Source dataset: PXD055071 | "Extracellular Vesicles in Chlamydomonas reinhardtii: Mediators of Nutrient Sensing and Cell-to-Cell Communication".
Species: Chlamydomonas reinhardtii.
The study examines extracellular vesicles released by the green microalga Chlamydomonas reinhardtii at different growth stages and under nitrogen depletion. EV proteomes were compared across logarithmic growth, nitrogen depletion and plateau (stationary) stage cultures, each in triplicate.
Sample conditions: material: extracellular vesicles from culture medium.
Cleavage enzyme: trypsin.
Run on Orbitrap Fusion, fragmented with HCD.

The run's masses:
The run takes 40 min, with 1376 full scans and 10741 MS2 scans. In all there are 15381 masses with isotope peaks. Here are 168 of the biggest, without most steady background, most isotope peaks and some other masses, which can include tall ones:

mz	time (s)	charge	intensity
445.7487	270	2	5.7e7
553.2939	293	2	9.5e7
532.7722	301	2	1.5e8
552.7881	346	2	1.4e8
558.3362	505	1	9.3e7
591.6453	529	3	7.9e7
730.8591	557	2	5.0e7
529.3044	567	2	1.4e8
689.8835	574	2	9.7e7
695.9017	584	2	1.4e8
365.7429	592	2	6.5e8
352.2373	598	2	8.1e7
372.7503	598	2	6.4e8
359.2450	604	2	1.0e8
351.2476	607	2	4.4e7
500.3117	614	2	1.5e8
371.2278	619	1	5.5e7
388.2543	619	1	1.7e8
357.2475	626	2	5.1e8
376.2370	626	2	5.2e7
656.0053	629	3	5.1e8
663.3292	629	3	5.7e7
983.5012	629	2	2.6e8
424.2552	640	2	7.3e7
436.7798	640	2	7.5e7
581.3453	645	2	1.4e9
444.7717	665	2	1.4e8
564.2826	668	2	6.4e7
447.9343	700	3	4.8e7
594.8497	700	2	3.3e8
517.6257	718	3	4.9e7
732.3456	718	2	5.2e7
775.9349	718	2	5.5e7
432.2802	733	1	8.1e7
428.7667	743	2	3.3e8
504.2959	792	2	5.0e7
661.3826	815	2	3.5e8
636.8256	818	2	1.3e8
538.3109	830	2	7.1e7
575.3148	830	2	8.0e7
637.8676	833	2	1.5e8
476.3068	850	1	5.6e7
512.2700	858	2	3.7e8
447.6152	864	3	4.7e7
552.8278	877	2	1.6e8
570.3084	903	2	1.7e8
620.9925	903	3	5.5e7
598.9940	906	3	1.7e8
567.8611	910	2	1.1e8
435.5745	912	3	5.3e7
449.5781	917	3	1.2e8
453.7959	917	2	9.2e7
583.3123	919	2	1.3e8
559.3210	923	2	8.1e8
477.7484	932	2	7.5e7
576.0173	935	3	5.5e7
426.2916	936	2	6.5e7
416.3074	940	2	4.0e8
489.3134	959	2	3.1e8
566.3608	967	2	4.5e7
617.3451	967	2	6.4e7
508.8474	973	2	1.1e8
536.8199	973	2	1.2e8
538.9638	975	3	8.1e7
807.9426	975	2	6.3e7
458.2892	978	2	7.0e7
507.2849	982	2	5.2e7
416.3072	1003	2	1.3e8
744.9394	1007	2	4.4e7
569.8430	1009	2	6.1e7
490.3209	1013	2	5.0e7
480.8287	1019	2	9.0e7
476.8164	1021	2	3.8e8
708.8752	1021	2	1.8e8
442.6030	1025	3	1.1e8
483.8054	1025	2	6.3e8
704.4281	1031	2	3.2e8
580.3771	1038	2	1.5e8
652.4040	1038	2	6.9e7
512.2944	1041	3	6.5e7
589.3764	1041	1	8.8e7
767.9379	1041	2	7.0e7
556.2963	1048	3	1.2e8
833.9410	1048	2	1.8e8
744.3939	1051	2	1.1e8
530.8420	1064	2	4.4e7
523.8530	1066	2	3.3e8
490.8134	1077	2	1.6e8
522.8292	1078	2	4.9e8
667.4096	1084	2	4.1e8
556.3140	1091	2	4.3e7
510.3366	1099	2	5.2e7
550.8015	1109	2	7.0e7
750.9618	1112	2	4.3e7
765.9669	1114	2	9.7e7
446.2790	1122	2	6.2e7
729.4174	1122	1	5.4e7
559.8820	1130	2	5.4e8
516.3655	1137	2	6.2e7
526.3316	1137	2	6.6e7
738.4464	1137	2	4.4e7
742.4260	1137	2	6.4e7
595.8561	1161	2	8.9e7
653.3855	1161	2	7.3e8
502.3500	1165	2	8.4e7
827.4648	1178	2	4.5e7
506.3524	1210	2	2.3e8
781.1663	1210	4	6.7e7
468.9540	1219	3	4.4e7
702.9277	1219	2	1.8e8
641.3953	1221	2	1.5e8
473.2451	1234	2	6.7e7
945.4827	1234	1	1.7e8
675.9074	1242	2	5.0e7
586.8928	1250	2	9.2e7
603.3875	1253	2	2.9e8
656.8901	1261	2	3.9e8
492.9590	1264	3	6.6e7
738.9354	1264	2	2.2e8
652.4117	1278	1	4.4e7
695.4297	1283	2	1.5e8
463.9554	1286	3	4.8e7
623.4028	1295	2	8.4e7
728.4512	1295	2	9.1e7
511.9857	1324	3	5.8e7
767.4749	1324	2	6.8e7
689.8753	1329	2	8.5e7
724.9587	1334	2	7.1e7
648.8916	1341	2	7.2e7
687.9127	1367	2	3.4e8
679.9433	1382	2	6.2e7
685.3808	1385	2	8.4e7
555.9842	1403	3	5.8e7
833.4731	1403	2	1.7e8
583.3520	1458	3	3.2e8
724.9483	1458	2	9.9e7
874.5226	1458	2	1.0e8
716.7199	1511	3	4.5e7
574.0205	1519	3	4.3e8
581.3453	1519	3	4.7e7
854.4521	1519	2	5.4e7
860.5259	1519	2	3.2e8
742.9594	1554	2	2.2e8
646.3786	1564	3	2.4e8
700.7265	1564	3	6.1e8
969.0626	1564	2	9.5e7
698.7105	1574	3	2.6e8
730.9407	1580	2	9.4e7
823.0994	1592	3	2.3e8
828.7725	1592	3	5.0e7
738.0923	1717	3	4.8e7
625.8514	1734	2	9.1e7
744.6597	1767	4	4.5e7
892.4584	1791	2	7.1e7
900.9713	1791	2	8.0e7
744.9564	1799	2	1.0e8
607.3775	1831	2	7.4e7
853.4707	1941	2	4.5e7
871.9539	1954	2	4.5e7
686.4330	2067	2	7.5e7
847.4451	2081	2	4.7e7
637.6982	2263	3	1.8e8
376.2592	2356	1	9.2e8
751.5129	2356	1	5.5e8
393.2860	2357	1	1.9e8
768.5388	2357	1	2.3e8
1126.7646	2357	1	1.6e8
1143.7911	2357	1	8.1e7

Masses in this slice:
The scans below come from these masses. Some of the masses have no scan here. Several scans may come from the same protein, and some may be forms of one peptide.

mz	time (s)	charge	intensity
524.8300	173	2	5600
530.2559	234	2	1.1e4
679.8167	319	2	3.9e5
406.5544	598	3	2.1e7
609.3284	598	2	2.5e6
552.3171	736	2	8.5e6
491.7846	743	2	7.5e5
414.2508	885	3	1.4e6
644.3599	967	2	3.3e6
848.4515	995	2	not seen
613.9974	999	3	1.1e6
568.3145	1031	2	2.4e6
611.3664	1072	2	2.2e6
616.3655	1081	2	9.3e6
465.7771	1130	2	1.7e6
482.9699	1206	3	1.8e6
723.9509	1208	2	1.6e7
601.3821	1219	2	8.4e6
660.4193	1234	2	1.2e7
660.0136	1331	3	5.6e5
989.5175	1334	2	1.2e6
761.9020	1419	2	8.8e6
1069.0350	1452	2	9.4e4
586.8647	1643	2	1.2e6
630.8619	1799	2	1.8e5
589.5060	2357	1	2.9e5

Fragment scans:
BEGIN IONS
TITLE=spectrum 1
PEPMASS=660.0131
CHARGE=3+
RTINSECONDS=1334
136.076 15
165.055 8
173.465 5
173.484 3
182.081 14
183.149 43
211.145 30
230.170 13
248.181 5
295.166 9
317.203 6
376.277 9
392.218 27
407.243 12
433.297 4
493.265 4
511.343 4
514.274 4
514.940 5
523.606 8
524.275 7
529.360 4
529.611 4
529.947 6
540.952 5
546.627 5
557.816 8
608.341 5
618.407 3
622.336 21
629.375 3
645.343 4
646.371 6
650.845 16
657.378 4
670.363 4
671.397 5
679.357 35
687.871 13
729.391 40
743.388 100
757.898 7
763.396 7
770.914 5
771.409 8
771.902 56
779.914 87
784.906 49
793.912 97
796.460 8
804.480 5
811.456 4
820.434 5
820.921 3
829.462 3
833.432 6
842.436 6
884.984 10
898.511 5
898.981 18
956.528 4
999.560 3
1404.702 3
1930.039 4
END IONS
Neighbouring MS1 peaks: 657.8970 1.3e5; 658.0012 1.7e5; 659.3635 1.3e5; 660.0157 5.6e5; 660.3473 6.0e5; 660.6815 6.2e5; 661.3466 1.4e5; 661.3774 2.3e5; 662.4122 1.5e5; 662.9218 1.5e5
What each peak is:
182.081  y1
295.166  y2
392.218  y3
493.265  y4
317.203  b1
657.378  b5
407.243  b6(2+)
557.816  b9(2+)
622.336  b10(2+)
650.845  b11(2+)
679.357  b12(2+)
743.388  b13(2+)
793.912  b14(2+)
842.436  b15(2+)
898.981  b16(2+)
784.906  b14-18(2+)
833.432  b15-18(2+)
183.149  internal PL-28
211.145  internal PL
136.076  Y immonium
230.170  cleaved tag
Sequence: (tmt)-SGPSVRPGFEGGQTPLY
Est. probability: 99%
Lower-ranked matches: n/a

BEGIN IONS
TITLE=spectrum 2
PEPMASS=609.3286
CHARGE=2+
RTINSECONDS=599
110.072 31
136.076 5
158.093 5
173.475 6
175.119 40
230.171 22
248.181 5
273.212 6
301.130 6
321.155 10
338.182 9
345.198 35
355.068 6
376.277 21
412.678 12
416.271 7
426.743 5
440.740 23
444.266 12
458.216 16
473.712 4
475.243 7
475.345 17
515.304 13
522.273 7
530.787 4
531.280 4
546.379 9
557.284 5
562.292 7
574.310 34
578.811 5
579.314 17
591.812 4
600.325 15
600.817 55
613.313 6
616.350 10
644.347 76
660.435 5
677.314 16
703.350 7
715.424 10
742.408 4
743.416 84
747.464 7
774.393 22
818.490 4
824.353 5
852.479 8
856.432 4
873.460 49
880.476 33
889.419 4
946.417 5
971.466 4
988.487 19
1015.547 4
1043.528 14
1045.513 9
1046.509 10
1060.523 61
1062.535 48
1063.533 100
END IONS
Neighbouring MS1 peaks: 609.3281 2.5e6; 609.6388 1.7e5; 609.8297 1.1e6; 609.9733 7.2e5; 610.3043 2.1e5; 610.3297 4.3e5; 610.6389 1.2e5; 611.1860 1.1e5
What each peak is:
175.119  y1
338.182  y2
475.243  y3
574.310  y4
703.350  y5
774.393  y6
873.460  y7
345.198  b1
444.266  b2
515.304  b3
644.347  b4
743.416  b5
880.476  b6
440.740  b6(2+)
1043.528  b7
522.273  b7(2+)
158.093  y1-17
321.155  y2-17
458.216  y3-17
557.284  y4-17
856.432  y7-17
416.271  a2
616.350  a4
715.424  a5
852.479  a6
1015.547  a7
600.325  parent-18(2+)
600.817  parent-17(2+)
301.130  internal HY
110.072  H immonium
136.076  Y immonium
230.171  cleaved tag
Sequence: (tmt)-DVAEVHYR
Est. probability: 99%
Lower-ranked matches: n/a

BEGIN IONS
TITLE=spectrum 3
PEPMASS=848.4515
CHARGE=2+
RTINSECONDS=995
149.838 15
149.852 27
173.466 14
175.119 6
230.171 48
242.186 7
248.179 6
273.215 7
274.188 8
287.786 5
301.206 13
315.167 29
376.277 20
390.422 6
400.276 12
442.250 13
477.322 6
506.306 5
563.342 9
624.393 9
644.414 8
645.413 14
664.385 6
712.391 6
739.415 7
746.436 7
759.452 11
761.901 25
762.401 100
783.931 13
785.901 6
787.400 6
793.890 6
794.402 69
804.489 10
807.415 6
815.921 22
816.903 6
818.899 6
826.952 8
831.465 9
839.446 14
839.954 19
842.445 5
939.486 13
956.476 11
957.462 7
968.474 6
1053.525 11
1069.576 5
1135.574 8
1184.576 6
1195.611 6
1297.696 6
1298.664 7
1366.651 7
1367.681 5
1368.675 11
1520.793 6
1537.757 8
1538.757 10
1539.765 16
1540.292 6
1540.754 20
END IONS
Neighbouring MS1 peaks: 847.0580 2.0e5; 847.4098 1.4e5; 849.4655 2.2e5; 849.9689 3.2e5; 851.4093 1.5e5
What each peak is:
376.277  y1
624.393  y3
739.415  y4
968.474  y6
1195.611  y9
301.206  b1
842.445  b7
939.486  b8-18
273.215  a1
839.446  parent-18(2+)
839.954  parent-17(2+)
230.171  cleaved tag
Sequence: (tmt)-AEAGAVNDDTFK(tmt)
Est. probability: 90%
Lower-ranked matches: n/a

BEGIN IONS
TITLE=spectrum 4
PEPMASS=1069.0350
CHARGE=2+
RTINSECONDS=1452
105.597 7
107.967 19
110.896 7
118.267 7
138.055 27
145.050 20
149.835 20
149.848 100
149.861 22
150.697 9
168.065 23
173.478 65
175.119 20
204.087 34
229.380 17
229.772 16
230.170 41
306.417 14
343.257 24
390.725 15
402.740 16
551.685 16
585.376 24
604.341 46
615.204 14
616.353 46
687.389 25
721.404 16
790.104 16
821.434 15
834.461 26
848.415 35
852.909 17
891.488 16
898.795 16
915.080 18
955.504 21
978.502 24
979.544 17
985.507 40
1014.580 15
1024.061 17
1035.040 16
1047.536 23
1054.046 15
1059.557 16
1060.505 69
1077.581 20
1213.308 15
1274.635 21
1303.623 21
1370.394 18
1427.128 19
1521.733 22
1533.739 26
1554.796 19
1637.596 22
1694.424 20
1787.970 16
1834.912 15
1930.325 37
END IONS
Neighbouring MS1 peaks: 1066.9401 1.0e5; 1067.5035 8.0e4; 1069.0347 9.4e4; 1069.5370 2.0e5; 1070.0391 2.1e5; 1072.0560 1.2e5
What each peak is:
175.119  y1
604.341  y6
848.415  y8
1060.505  y10
1303.623  y13
1521.733  y15
343.257  b1
616.353  b4
687.389  b5
834.461  b6
891.488  b7
978.502  b8
1077.581  b9
1533.739  b13
1059.557  b9-18
230.170  cleaved tag
Sequence: (tmt)-LASDAFGSVPDEDAATSVR
Est. probability: 99%
Lower-ranked matches: n/a

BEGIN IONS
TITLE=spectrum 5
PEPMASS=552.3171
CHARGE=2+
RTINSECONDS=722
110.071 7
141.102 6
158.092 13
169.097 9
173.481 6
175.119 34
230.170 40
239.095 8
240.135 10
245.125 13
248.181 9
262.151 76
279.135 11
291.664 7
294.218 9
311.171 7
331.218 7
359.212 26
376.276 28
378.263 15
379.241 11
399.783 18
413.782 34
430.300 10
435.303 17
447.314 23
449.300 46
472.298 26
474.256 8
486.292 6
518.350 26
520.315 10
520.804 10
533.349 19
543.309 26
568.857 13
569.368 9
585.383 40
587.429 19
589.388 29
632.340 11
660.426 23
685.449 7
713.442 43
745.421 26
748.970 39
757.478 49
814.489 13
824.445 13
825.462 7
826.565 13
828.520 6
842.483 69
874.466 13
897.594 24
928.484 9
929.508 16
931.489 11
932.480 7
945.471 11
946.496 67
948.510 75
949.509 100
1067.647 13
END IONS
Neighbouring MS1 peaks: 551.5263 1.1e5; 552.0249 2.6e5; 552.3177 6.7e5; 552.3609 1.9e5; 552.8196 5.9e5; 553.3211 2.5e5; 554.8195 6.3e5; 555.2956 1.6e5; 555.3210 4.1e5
What each peak is:
175.119  y1
262.151  y2
632.340  y5
745.421  y6
359.212  b1
472.298  b2
585.383  b3
713.442  b4
842.483  b5
929.508  b6
158.092  y1-17
245.125  y2-17
825.462  b5-17
331.218  a1
685.449  a4
814.489  a5
543.309  parent-18(2+)
230.170  cleaved tag
Sequence: (tmt)-EILQESR
Est. probability: 98%
Lower-ranked matches: n/a

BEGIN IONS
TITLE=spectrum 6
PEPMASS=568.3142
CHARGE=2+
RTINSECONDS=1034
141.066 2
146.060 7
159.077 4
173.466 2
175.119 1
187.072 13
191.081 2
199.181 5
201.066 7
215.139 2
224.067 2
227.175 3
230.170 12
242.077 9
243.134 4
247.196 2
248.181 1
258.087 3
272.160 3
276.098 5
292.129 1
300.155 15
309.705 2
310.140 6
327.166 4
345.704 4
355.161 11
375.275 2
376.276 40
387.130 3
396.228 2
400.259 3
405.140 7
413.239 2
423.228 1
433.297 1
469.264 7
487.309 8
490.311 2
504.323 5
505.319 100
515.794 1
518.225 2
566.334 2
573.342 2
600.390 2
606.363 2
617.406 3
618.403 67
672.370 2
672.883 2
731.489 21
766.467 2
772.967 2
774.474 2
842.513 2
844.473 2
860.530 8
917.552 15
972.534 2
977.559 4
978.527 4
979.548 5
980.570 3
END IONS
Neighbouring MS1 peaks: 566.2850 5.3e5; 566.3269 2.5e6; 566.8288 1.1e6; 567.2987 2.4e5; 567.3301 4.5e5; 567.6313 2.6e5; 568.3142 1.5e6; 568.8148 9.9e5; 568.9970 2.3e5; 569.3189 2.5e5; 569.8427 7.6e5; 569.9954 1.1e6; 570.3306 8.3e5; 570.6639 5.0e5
What each peak is:
376.276  y1
505.319  y2
618.403  y3
731.489  y4
405.140  b3
518.225  b4
487.309  y2-18
600.390  y3-18
387.130  b3-18
199.181  internal LL-28
215.139  internal LE-28
227.175  internal LL
243.134  internal LE
230.170  cleaved tag
Sequence: (ac)-SQM(ox)LLEK(tmt)
Est. probability: 30%
Lower-ranked matches: something unlisted 70%

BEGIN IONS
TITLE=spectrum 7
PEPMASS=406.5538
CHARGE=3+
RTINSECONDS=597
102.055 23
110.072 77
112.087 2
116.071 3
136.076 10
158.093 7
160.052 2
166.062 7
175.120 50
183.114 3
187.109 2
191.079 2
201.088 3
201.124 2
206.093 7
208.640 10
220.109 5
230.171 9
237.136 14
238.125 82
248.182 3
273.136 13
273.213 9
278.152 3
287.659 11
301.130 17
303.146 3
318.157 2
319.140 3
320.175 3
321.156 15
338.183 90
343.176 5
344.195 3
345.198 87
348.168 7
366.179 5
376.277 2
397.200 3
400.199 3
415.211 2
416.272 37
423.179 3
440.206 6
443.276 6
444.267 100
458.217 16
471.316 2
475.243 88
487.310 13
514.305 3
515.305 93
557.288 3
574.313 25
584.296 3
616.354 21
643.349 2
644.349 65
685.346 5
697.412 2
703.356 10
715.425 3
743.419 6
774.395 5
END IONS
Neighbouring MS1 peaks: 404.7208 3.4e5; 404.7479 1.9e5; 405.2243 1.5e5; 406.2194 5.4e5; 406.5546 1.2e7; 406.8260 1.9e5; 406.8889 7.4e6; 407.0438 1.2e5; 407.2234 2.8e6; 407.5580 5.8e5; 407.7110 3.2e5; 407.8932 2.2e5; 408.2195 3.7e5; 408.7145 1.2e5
The same neutral mass as scan 2, in a different charge state and at about the same time. Shared peaks include scan 2's b4, b5, y1, y2, y3, y4, y5 and y6.
What each peak is:
175.120  y1
338.183  y2
475.243  y3
238.125  y3(2+)
574.313  y4
287.659  y4(2+)
703.356  y5
774.395  y6
345.198  b1
444.267  b2
515.305  b3
644.349  b4
743.419  b5
158.093  y1-17
320.175  y2-18
321.156  y2-17
458.217  y3-17
557.288  y4-17
685.346  y5-18
343.176  y5-18(2+)
416.272  a2
487.310  a3
616.354  a4
715.425  a5
201.088  internal AE
237.136  internal VH
273.136  internal HY-28
301.130  internal HY
348.168  internal EVH-18
366.179  internal EVH
400.199  internal VHY
102.055  E immonium
110.072  H immonium
112.087  R-17 immonium
136.076  Y immonium
230.171  cleaved tag
Sequence: (tmt)-DVAEVHYR
Est. probability: 99%
Lower-ranked matches: n/a

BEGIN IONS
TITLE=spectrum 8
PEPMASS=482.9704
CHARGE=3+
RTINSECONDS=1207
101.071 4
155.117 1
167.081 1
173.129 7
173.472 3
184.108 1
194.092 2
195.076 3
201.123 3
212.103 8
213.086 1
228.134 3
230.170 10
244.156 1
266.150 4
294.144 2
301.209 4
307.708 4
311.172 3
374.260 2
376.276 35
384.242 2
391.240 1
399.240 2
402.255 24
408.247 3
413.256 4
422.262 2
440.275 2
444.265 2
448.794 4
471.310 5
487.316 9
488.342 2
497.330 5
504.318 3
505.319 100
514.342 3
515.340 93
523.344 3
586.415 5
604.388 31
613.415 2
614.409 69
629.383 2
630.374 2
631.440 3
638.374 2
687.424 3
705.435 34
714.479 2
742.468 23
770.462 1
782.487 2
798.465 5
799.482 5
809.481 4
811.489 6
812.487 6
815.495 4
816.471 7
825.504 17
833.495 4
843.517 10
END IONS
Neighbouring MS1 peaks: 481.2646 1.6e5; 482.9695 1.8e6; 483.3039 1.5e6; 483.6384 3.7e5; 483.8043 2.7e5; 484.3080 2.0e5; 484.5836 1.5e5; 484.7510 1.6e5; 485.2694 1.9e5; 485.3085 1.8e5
What each peak is:
376.276  y1
505.319  y2
604.388  y3
705.435  y4
833.495  y5
301.209  b1
402.255  b2
515.340  b3
614.409  b4
742.468  b5
843.517  b6
244.156  y2-18(2+)
687.424  y4-18
816.471  y5-17
408.247  y5-18(2+)
384.242  b2-18
497.330  b3-18
825.504  b6-18
374.260  a2
586.415  a4
173.129  internal TV-28
201.123  internal TV
228.134  internal VQ
101.071  Q immonium
230.170  cleaved tag
Sequence: (tmt)-ATIVQTVEK(tmt)
Est. probability: 99%
Lower-ranked matches: n/a

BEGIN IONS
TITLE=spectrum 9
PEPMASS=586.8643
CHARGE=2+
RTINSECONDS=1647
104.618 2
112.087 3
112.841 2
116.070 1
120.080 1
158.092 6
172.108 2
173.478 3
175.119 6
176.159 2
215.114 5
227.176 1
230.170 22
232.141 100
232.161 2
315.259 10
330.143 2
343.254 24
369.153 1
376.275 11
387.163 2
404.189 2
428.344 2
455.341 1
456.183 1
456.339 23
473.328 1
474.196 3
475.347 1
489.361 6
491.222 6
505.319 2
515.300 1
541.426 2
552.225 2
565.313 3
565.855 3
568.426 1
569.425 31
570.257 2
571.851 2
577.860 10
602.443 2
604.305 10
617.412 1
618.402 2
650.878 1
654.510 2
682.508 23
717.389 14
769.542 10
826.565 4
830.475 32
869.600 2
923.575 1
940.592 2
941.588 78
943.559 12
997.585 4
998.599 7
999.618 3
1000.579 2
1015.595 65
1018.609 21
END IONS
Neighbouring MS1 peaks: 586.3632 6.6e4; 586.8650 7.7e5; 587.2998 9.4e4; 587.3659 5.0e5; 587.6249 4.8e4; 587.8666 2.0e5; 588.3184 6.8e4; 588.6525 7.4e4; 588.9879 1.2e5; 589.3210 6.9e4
What each peak is:
175.119  y1
232.141  y2
404.189  y4
491.222  y5
604.305  y6
717.389  y7
830.475  y8
343.254  b1
456.339  b2
569.425  b3
682.508  b4
769.542  b5
826.565  b6
941.588  b7
158.092  y1-17
215.114  y2-17
330.143  y3-17
387.163  y4-17
474.196  y5-17
923.575  b7-18
315.259  a1
428.344  a2
541.426  a3
654.510  a4
577.860  parent-18(2+)
227.176  internal LL
112.087  R-17 immonium
230.170  cleaved tag
Sequence: (tmt)-LLLLSGDGR
Est. probability: 99%
Lower-ranked matches: n/a

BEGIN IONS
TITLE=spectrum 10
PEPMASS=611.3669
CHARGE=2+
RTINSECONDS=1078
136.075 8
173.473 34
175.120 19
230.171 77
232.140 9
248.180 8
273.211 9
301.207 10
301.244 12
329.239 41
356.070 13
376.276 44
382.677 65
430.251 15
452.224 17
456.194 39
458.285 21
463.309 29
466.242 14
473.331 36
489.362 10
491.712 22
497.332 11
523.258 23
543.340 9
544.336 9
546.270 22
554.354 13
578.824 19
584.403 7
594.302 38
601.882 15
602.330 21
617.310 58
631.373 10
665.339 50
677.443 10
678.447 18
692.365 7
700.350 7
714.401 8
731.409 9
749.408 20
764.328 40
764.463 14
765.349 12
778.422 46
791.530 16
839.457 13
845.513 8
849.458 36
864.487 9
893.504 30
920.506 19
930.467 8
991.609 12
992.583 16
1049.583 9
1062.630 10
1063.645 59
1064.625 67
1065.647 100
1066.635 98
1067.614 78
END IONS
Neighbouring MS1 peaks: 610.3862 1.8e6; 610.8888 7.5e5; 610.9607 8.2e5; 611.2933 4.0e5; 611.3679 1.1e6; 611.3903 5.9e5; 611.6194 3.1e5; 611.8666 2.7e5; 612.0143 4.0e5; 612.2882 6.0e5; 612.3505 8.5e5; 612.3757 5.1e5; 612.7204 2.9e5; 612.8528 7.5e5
What each peak is:
376.276  y1
473.331  y2
764.463  y5
893.504  y6
329.239  b1
458.285  b2
602.330  b4
749.408  b5
731.409  b5-18
301.244  a1
230.171  cleaved tag
Sequence: (tmt)-VEGSFPK(tmt)
Est. probability: 90%
Lower-ranked matches: n/a

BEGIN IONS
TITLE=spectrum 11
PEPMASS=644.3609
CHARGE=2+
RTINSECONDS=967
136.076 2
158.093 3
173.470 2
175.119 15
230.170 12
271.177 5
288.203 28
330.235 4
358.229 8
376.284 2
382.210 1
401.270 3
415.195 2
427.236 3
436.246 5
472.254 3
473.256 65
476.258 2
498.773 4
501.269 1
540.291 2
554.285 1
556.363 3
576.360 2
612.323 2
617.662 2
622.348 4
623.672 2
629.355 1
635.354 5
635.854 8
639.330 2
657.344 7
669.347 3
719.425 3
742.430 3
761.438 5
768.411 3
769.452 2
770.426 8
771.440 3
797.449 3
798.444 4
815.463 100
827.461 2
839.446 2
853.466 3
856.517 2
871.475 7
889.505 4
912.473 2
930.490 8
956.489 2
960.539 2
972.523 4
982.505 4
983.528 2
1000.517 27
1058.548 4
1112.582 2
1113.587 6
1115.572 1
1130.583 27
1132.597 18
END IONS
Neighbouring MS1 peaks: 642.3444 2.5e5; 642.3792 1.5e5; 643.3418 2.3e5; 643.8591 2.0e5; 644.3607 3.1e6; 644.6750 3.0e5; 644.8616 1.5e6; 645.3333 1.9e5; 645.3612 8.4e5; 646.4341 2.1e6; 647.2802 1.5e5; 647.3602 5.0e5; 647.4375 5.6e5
What each peak is:
175.119  y1
288.203  y2
815.463  y7
930.490  y8
358.229  b1
473.256  b2
657.344  b4
770.426  b5
871.475  b6
1000.517  b7
158.093  y1-17
271.177  y2-17
501.269  y4-17
797.449  y7-18
798.444  y7-17
912.473  y8-18
639.330  b4-18
853.466  b6-18
982.505  b7-18
330.235  a1
742.430  a5
972.523  a7
635.354  parent-18(2+)
230.170  cleaved tag
635.854  parent-18(2+) isotope
Sequence: (tmt)-QDPSLTELR
Est. probability: 99%
Lower-ranked matches: n/a

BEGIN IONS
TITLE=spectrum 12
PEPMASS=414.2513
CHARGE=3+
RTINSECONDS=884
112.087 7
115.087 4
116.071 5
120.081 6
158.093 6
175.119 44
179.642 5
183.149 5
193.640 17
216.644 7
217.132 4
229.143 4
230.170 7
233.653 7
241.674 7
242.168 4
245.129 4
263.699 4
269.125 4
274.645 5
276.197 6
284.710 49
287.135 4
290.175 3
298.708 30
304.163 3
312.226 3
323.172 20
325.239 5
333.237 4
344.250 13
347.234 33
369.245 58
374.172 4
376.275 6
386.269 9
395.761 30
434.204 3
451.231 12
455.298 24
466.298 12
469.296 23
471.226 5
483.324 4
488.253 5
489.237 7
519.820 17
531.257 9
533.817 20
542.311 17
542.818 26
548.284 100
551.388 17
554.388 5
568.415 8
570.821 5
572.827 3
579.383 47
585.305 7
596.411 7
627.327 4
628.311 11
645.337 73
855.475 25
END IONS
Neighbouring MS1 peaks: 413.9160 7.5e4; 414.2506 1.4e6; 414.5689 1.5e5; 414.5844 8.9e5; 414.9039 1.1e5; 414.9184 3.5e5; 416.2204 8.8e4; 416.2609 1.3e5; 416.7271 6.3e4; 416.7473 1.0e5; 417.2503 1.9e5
What each peak is:
175.119  y1
304.163  y2
451.231  y3
548.284  y4
274.645  y4(2+)
645.337  y5
323.172  y5(2+)
855.475  y7
386.269  b1
193.640  b1(2+)
483.324  b2
242.168  b2(2+)
596.411  b3
298.708  b3(2+)
347.234  b4(2+)
395.761  b5(2+)
469.296  b6(2+)
533.817  b7(2+)
158.093  y1-17
287.135  y2-17
434.204  y3-17
531.257  y4-17
627.327  y5-18
628.311  y5-17
466.298  b2-17
233.653  b2-17(2+)
579.383  b3-17
568.415  a3
217.132  internal PF-28
245.129  internal PF
374.172  internal PFE
471.226  internal PPFE
112.087  R-17 immonium
120.081  F immonium
230.170  cleaved tag
Sequence: (tmt)-RPLPPFER
Est. probability: 99%
Lower-ranked matches: n/a

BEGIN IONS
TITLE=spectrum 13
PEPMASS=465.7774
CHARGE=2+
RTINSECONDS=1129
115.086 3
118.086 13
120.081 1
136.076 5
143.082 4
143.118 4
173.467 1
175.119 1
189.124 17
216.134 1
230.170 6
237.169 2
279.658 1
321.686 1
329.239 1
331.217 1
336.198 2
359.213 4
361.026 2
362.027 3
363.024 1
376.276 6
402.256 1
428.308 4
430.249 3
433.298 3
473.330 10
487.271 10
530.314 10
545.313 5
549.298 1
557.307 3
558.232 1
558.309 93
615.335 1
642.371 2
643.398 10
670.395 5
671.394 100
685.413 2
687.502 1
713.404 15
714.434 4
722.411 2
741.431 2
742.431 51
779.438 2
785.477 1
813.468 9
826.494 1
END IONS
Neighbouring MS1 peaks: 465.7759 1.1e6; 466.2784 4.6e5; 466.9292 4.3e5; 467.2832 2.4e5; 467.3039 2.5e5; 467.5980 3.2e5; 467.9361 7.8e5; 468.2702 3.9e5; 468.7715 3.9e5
What each peak is:
118.086  y1
189.124  y2
359.213  b1
430.249  b2
487.271  b3
558.309  b4
671.394  b5
742.431  b6
813.468  b7
331.217  a1
402.256  a2
530.314  a4
643.398  a5
714.434  a6
785.477  a7
115.086  internal AA-28
143.082  internal AA
230.170  cleaved tag
Sequence: (tmt)-EAGALAAV
Est. probability: 95%
Lower-ranked matches: n/a

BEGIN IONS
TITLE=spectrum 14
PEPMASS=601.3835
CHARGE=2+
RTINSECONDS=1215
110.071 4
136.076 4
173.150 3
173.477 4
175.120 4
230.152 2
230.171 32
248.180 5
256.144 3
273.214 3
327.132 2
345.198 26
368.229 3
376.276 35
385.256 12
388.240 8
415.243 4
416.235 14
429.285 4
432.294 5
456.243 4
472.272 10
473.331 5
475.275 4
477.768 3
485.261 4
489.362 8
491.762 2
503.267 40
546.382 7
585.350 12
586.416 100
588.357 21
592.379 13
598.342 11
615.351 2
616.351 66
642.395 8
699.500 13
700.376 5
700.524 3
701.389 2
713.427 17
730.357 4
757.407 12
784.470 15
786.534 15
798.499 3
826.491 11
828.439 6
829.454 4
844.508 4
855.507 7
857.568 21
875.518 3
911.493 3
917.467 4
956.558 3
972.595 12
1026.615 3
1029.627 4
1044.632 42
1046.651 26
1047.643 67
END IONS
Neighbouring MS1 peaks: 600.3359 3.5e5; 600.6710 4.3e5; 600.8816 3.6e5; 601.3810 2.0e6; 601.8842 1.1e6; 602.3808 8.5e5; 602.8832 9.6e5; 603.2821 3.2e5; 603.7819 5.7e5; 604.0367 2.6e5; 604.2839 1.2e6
What each peak is:
376.276  y1
489.362  y2
586.416  y3
699.500  y4
786.534  y5
857.568  y6
429.285  y6(2+)
345.198  b1
416.235  b2
503.267  b3
616.351  b4
826.491  b6
385.256  y5-17(2+)
485.261  b3-18
598.342  b4-18
388.240  a2
475.275  a3
588.357  a4
798.499  a6
592.379  parent-18(2+)
230.171  cleaved tag
Sequence: (tmt)-DASLPLK(tmt)
Est. probability: 99%
Lower-ranked matches: n/a

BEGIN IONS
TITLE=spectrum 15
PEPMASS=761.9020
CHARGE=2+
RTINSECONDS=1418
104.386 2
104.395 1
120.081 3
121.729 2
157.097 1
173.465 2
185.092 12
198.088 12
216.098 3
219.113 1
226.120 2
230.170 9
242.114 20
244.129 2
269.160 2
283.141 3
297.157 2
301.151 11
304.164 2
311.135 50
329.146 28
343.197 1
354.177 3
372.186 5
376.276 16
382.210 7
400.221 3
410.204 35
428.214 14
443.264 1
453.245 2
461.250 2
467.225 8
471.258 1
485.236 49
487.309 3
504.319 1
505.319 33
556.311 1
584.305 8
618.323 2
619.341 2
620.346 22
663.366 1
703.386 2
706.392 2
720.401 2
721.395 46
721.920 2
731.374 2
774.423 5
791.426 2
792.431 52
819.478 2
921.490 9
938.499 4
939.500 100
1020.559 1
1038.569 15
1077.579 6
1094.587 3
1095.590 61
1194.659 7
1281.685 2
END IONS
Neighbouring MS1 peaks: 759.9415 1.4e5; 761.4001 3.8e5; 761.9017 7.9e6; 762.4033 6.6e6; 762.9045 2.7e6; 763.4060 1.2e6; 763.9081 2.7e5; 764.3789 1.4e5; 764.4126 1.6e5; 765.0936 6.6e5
What each peak is:
376.276  y1
505.319  y2
620.346  y3
721.395  y4
792.431  y5
939.500  y6
1038.569  y7
1095.590  y8
1194.659  y9
1281.685  y10
185.092  b2
242.114  b3
329.146  b4
428.214  b5
485.236  b6
584.305  b7
731.374  b8
487.309  y2-18
703.386  y4-18
774.423  y5-18
921.490  y6-18
461.250  y6-18(2+)
1020.559  y7-18
1077.579  y8-18
311.135  b4-18
410.204  b5-18
467.225  b6-18
157.097  a2
301.151  a4
400.221  a5
556.311  a7
198.088  internal AGS-18
216.098  internal AGS
219.113  internal FA
226.120  internal GSV-18
244.129  internal GSV
304.164  internal GVF
343.197  internal SVGV
120.081  F immonium
230.170  cleaved tag
Sequence: (ac)-AAGSVGVFATDEK(tmt)
Est. probability: 99%
Lower-ranked matches: n/a

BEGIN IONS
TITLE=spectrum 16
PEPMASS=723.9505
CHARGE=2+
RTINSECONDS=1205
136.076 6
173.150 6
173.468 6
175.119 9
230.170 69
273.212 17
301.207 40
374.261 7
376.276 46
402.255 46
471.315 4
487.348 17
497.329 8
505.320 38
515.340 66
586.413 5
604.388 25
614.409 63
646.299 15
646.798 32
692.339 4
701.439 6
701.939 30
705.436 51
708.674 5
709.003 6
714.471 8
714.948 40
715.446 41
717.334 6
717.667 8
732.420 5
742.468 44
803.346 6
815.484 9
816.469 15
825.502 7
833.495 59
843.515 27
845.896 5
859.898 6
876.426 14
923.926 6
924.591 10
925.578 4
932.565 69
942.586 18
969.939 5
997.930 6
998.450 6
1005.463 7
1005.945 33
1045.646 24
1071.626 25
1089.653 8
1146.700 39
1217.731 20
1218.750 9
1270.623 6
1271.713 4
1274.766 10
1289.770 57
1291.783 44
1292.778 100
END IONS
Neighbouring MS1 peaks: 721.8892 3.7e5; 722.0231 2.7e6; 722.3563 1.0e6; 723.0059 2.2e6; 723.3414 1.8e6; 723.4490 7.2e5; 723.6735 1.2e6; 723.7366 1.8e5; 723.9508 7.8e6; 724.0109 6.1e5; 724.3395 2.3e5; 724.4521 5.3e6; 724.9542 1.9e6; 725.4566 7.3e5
Same neutral mass as scan 8, at another charge and at about the same time. The peaks in common include that scan's b4, b5, b6, y1, y2, y3, y4 and y5.
What each peak is:
376.276  y1
505.320  y2
604.388  y3
705.436  y4
833.495  y5
932.565  y6
1045.646  y7
1146.700  y8
301.207  b1
402.255  b2
515.340  b3
614.409  b4
742.468  b5
843.515  b6
942.586  b7
1071.626  b8
815.484  y5-18
816.469  y5-17
497.329  b3-18
825.502  b6-18
273.212  a1
374.261  a2
487.348  a3
586.413  a4
714.471  a5
714.948  parent-18(2+)
230.170  cleaved tag
715.446  parent-18(2+) isotope
Sequence: (tmt)-ATIVQTVEK(tmt)
Est. probability: 99%
Lower-ranked matches: n/a

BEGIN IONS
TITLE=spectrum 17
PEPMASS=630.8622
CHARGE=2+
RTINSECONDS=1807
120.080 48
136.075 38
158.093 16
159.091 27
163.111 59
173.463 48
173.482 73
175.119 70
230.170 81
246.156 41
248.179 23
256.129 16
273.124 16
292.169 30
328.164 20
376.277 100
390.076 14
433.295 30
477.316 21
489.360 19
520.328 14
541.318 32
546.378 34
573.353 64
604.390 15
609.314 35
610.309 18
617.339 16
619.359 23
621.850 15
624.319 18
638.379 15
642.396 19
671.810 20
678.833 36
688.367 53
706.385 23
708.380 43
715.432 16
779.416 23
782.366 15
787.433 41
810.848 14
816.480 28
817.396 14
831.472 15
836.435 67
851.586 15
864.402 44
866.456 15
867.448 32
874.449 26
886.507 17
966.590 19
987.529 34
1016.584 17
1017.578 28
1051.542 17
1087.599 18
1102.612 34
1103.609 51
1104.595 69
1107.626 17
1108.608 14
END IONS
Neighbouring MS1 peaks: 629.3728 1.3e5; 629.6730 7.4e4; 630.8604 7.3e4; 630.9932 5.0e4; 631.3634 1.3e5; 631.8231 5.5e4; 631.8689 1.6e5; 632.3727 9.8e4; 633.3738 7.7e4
What each peak is:
175.119  y1
573.353  b3
688.367  b4
874.449  b5
987.529  b6
158.093  y1-17
621.850  parent-18(2+)
159.091  W immonium
230.170  cleaved tag
Sequence: (tmt)-TLEDWLVR
Est. probability: 95%
Lower-ranked matches: n/a

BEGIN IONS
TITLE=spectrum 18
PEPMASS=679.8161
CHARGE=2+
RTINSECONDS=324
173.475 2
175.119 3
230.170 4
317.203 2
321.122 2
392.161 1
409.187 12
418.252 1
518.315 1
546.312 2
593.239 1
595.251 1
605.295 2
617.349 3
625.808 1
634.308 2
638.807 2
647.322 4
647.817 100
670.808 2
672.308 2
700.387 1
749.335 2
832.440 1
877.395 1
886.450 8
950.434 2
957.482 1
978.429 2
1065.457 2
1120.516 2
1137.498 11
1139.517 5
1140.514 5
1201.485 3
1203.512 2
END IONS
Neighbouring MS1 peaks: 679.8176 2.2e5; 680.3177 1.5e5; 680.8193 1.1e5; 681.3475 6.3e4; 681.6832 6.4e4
What each peak is:
175.119  y1
409.187  y3
595.251  y5
317.203  b1
418.252  b2
546.312  b3
617.349  b4
321.122  y2-17
392.161  y3-17
978.429  y9-64
700.387  b5-64
886.450  b7-64
957.482  b8-64
1120.516  b9-64
518.315  a3
647.817  parent-64(2+)
670.808  parent-18(2+)
230.170  cleaved tag
Sequence: (tmt)-STQAM(ox)ADAM(diox)R
Est. probability: 90%
Lower-ranked matches: n/a

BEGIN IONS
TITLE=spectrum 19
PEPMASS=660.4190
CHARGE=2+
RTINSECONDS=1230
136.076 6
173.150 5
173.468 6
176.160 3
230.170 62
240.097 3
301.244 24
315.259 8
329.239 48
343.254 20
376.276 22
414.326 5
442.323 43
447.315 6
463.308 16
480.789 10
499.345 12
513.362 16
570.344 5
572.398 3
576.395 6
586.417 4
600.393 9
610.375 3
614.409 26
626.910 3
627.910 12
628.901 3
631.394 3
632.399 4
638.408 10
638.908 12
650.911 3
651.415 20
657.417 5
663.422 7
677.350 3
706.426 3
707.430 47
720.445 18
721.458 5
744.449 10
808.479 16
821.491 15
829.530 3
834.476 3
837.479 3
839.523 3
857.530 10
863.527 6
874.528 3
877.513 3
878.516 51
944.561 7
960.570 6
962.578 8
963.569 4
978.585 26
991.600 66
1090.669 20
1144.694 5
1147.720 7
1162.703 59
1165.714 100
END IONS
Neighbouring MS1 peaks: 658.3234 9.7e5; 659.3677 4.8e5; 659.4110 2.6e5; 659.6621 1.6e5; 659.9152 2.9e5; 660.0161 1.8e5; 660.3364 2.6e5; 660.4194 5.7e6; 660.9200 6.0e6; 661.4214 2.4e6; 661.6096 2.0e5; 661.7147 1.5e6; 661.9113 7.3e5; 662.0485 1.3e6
What each peak is:
376.276  y1
463.308  y2
576.395  y3
663.422  y4
720.445  y5
821.491  y6
878.516  y7
991.600  y8
329.239  b1
442.323  b2
499.345  b3
600.393  b4
657.417  b5
744.449  b6
857.530  b7
944.561  b8
839.523  b7-18
301.244  a1
414.326  a2
572.398  a4
829.530  a7
651.415  parent-18(2+)
230.170  cleaved tag
Sequence: (tmt)-VLGTGSLSK(tmt)
Est. probability: 99%
Lower-ranked matches: n/a

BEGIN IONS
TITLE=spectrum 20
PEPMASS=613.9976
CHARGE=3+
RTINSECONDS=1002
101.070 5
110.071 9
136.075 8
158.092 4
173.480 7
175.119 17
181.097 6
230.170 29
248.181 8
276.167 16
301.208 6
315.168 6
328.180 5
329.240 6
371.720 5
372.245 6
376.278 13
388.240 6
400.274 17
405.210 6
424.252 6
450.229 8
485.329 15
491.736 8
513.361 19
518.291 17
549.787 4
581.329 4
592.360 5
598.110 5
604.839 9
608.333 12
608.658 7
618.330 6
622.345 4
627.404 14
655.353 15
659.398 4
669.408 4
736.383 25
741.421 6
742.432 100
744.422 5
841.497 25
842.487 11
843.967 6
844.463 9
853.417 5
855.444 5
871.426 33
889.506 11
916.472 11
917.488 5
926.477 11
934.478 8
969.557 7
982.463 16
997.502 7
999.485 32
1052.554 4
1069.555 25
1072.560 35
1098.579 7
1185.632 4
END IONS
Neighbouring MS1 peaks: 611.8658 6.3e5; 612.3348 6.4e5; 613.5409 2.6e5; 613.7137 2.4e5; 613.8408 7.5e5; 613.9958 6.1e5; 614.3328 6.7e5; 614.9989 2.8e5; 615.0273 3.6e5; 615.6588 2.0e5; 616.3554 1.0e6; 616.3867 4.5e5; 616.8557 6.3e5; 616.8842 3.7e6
What each peak is:
175.119  y1
276.167  y2
405.210  y3
518.291  y4
655.353  y5
328.180  y5(2+)
871.426  y7
999.485  y8
549.787  y9(2+)
329.240  b1
400.274  b2
513.361  b3
627.404  b4
742.432  b5
841.497  b6
969.557  b7
1185.632  b9
158.092  y1-17
853.417  y7-18
982.463  y8-17
491.736  y8-17(2+)
101.070  Q immonium
110.071  H immonium
230.170  cleaved tag
Sequence: (tmt)-VALNDVQESHLETR
Est. probability: 99%
Lower-ranked matches: n/a

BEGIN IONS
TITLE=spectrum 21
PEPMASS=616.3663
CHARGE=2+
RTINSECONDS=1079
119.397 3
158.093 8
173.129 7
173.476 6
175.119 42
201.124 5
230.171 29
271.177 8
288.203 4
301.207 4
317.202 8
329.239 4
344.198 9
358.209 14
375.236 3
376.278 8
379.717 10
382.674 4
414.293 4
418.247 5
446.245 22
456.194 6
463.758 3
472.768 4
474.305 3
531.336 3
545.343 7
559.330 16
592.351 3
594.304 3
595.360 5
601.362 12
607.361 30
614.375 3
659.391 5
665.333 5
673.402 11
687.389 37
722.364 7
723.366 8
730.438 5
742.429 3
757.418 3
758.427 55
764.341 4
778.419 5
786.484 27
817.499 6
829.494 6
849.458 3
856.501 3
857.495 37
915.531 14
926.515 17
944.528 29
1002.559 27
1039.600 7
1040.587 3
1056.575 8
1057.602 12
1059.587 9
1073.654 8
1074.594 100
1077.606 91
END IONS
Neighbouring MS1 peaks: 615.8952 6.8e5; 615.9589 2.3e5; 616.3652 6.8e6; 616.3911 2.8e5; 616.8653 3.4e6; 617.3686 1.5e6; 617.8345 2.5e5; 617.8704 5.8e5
What each peak is:
175.119  y1
288.203  y2
375.236  y3
474.305  y4
545.343  y5
673.402  y6
786.484  y7
915.531  y8
317.202  b1
446.245  b2
559.330  b3
687.389  b4
758.427  b5
857.495  b6
944.528  b7
1057.602  b8
158.093  y1-17
271.177  y2-17
358.209  y3-17
926.515  b7-18
1039.600  b8-18
1040.587  b8-17
418.247  a2
531.336  a3
659.391  a4
829.494  a6
607.361  parent-18(2+)
173.129  internal SL-28
201.124  internal SL
230.171  cleaved tag
Sequence: (tmt)-SELQAVSLR
Est. probability: 99%
Lower-ranked matches: n/a

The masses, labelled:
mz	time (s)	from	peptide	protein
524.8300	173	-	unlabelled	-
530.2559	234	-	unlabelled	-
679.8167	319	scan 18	(tmt)-STQAM(ox)ADAM(diox)R	Subunit of the ESCRT-III complex (A0A2K3DTX2)
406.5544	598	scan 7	(tmt)-DVAEVHYR	GLN1
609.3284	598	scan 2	(tmt)-DVAEVHYR	GLN1
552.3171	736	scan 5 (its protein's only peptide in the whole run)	(tmt)-EILQESR	HSP90C (rests on one peptide)
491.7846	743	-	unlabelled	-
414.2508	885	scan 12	(tmt)-RPLPPFER	Rubisco LSMT substrate-binding domain-containing protein (A0A2K3DDP1)
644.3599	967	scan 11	(tmt)-QDPSLTELR	Rubisco LSMT substrate-binding domain-containing protein (A0A2K3DDP1)
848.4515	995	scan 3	(tmt)-AEAGAVNDDTFK(tmt)	TRXM
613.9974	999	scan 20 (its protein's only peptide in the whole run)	(tmt)-VALNDVQESHLETR	PsbP C-terminal domain-containing protein (A8IHH9) (rests on one peptide)
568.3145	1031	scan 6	(ac)-SQM(ox)LLEK(tmt) (only a guess)	pfl, if the peptide is right
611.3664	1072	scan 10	(tmt)-VEGSFPK(tmt)	pfl
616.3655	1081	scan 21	(tmt)-SELQAVSLR	Subunit of the ESCRT-III complex (A0A2K3DTX2)
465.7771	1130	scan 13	(tmt)-EAGALAAV	Rubisco LSMT substrate-binding domain-containing protein (A0A2K3DDP1)
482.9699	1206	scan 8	(tmt)-ATIVQTVEK(tmt)	TRXM
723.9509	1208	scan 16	(tmt)-ATIVQTVEK(tmt)	TRXM
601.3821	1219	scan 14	(tmt)-DASLPLK(tmt)	Large ribosomal subunit protein uL15/eL18 domain-containing protein (A0A2K3CXF2)
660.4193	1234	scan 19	(tmt)-VLGTGSLSK(tmt)	Large ribosomal subunit protein uL15/eL18 domain-containing protein (A0A2K3CXF2)
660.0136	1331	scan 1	(tmt)-SGPSVRPGFEGGQTPLY	Large ribosomal subunit protein uL15/eL18 domain-containing protein (A0A2K3CXF2)
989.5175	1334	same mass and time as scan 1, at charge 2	(tmt)-SGPSVRPGFEGGQTPLY	Large ribosomal subunit protein uL15/eL18 domain-containing protein (A0A2K3CXF2)
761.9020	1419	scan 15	(ac)-AAGSVGVFATDEK(tmt)	GLN1
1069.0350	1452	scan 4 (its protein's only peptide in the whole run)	(tmt)-LASDAFGSVPDEDAATSVR	mitochondrial processing peptidase (A8J5P7) (rests on one peptide)
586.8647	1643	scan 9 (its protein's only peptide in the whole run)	(tmt)-LLLLSGDGR	ABC transporter domain-containing protein (A0A2K3CSF0) (rests on one peptide)
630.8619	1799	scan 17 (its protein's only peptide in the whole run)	(tmt)-TLEDWLVR	Uncharacterized protein (A0A2K3DCZ6) (rests on one peptide)
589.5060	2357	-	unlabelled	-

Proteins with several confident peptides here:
- Scans 1, 14 and 19: 3 peptides of Large ribosomal subunit protein uL15/eL18 domain-containing protein (CHLRE_14g612450v5, A0A2K3CXF2). These scans cover residues 73-89 and 143-158 of its 246 residues.
- Scans 2, 7 and 15: 2 peptides of Glutamine synthetase cytosolic isozyme (GLN1, Q42688). These scans cover residues 2-14 and 197-204 of its 382 residues.
- Scans 3, 8 and 16: 2 peptides of Thioredoxin M-type, chloroplastic (TRXM, P23400). These scans cover residues 34-45 and 129-137 of its 140 residues.
- Scans 11, 12 and 13: 3 peptides of Rubisco LSMT substrate-binding domain-containing protein (CHLRE_09g388500v5, A0A2K3DDP1). These scans cover residues 383-390, 641-649 and 827-834 of its 834 residues.
- Scans 18 and 21: 2 peptides of Subunit of the ESCRT-III complex (CHLRE_04g213450v5, A0A2K3DTX2). These scans cover residues 68-76 and 82-91 of its 209 residues.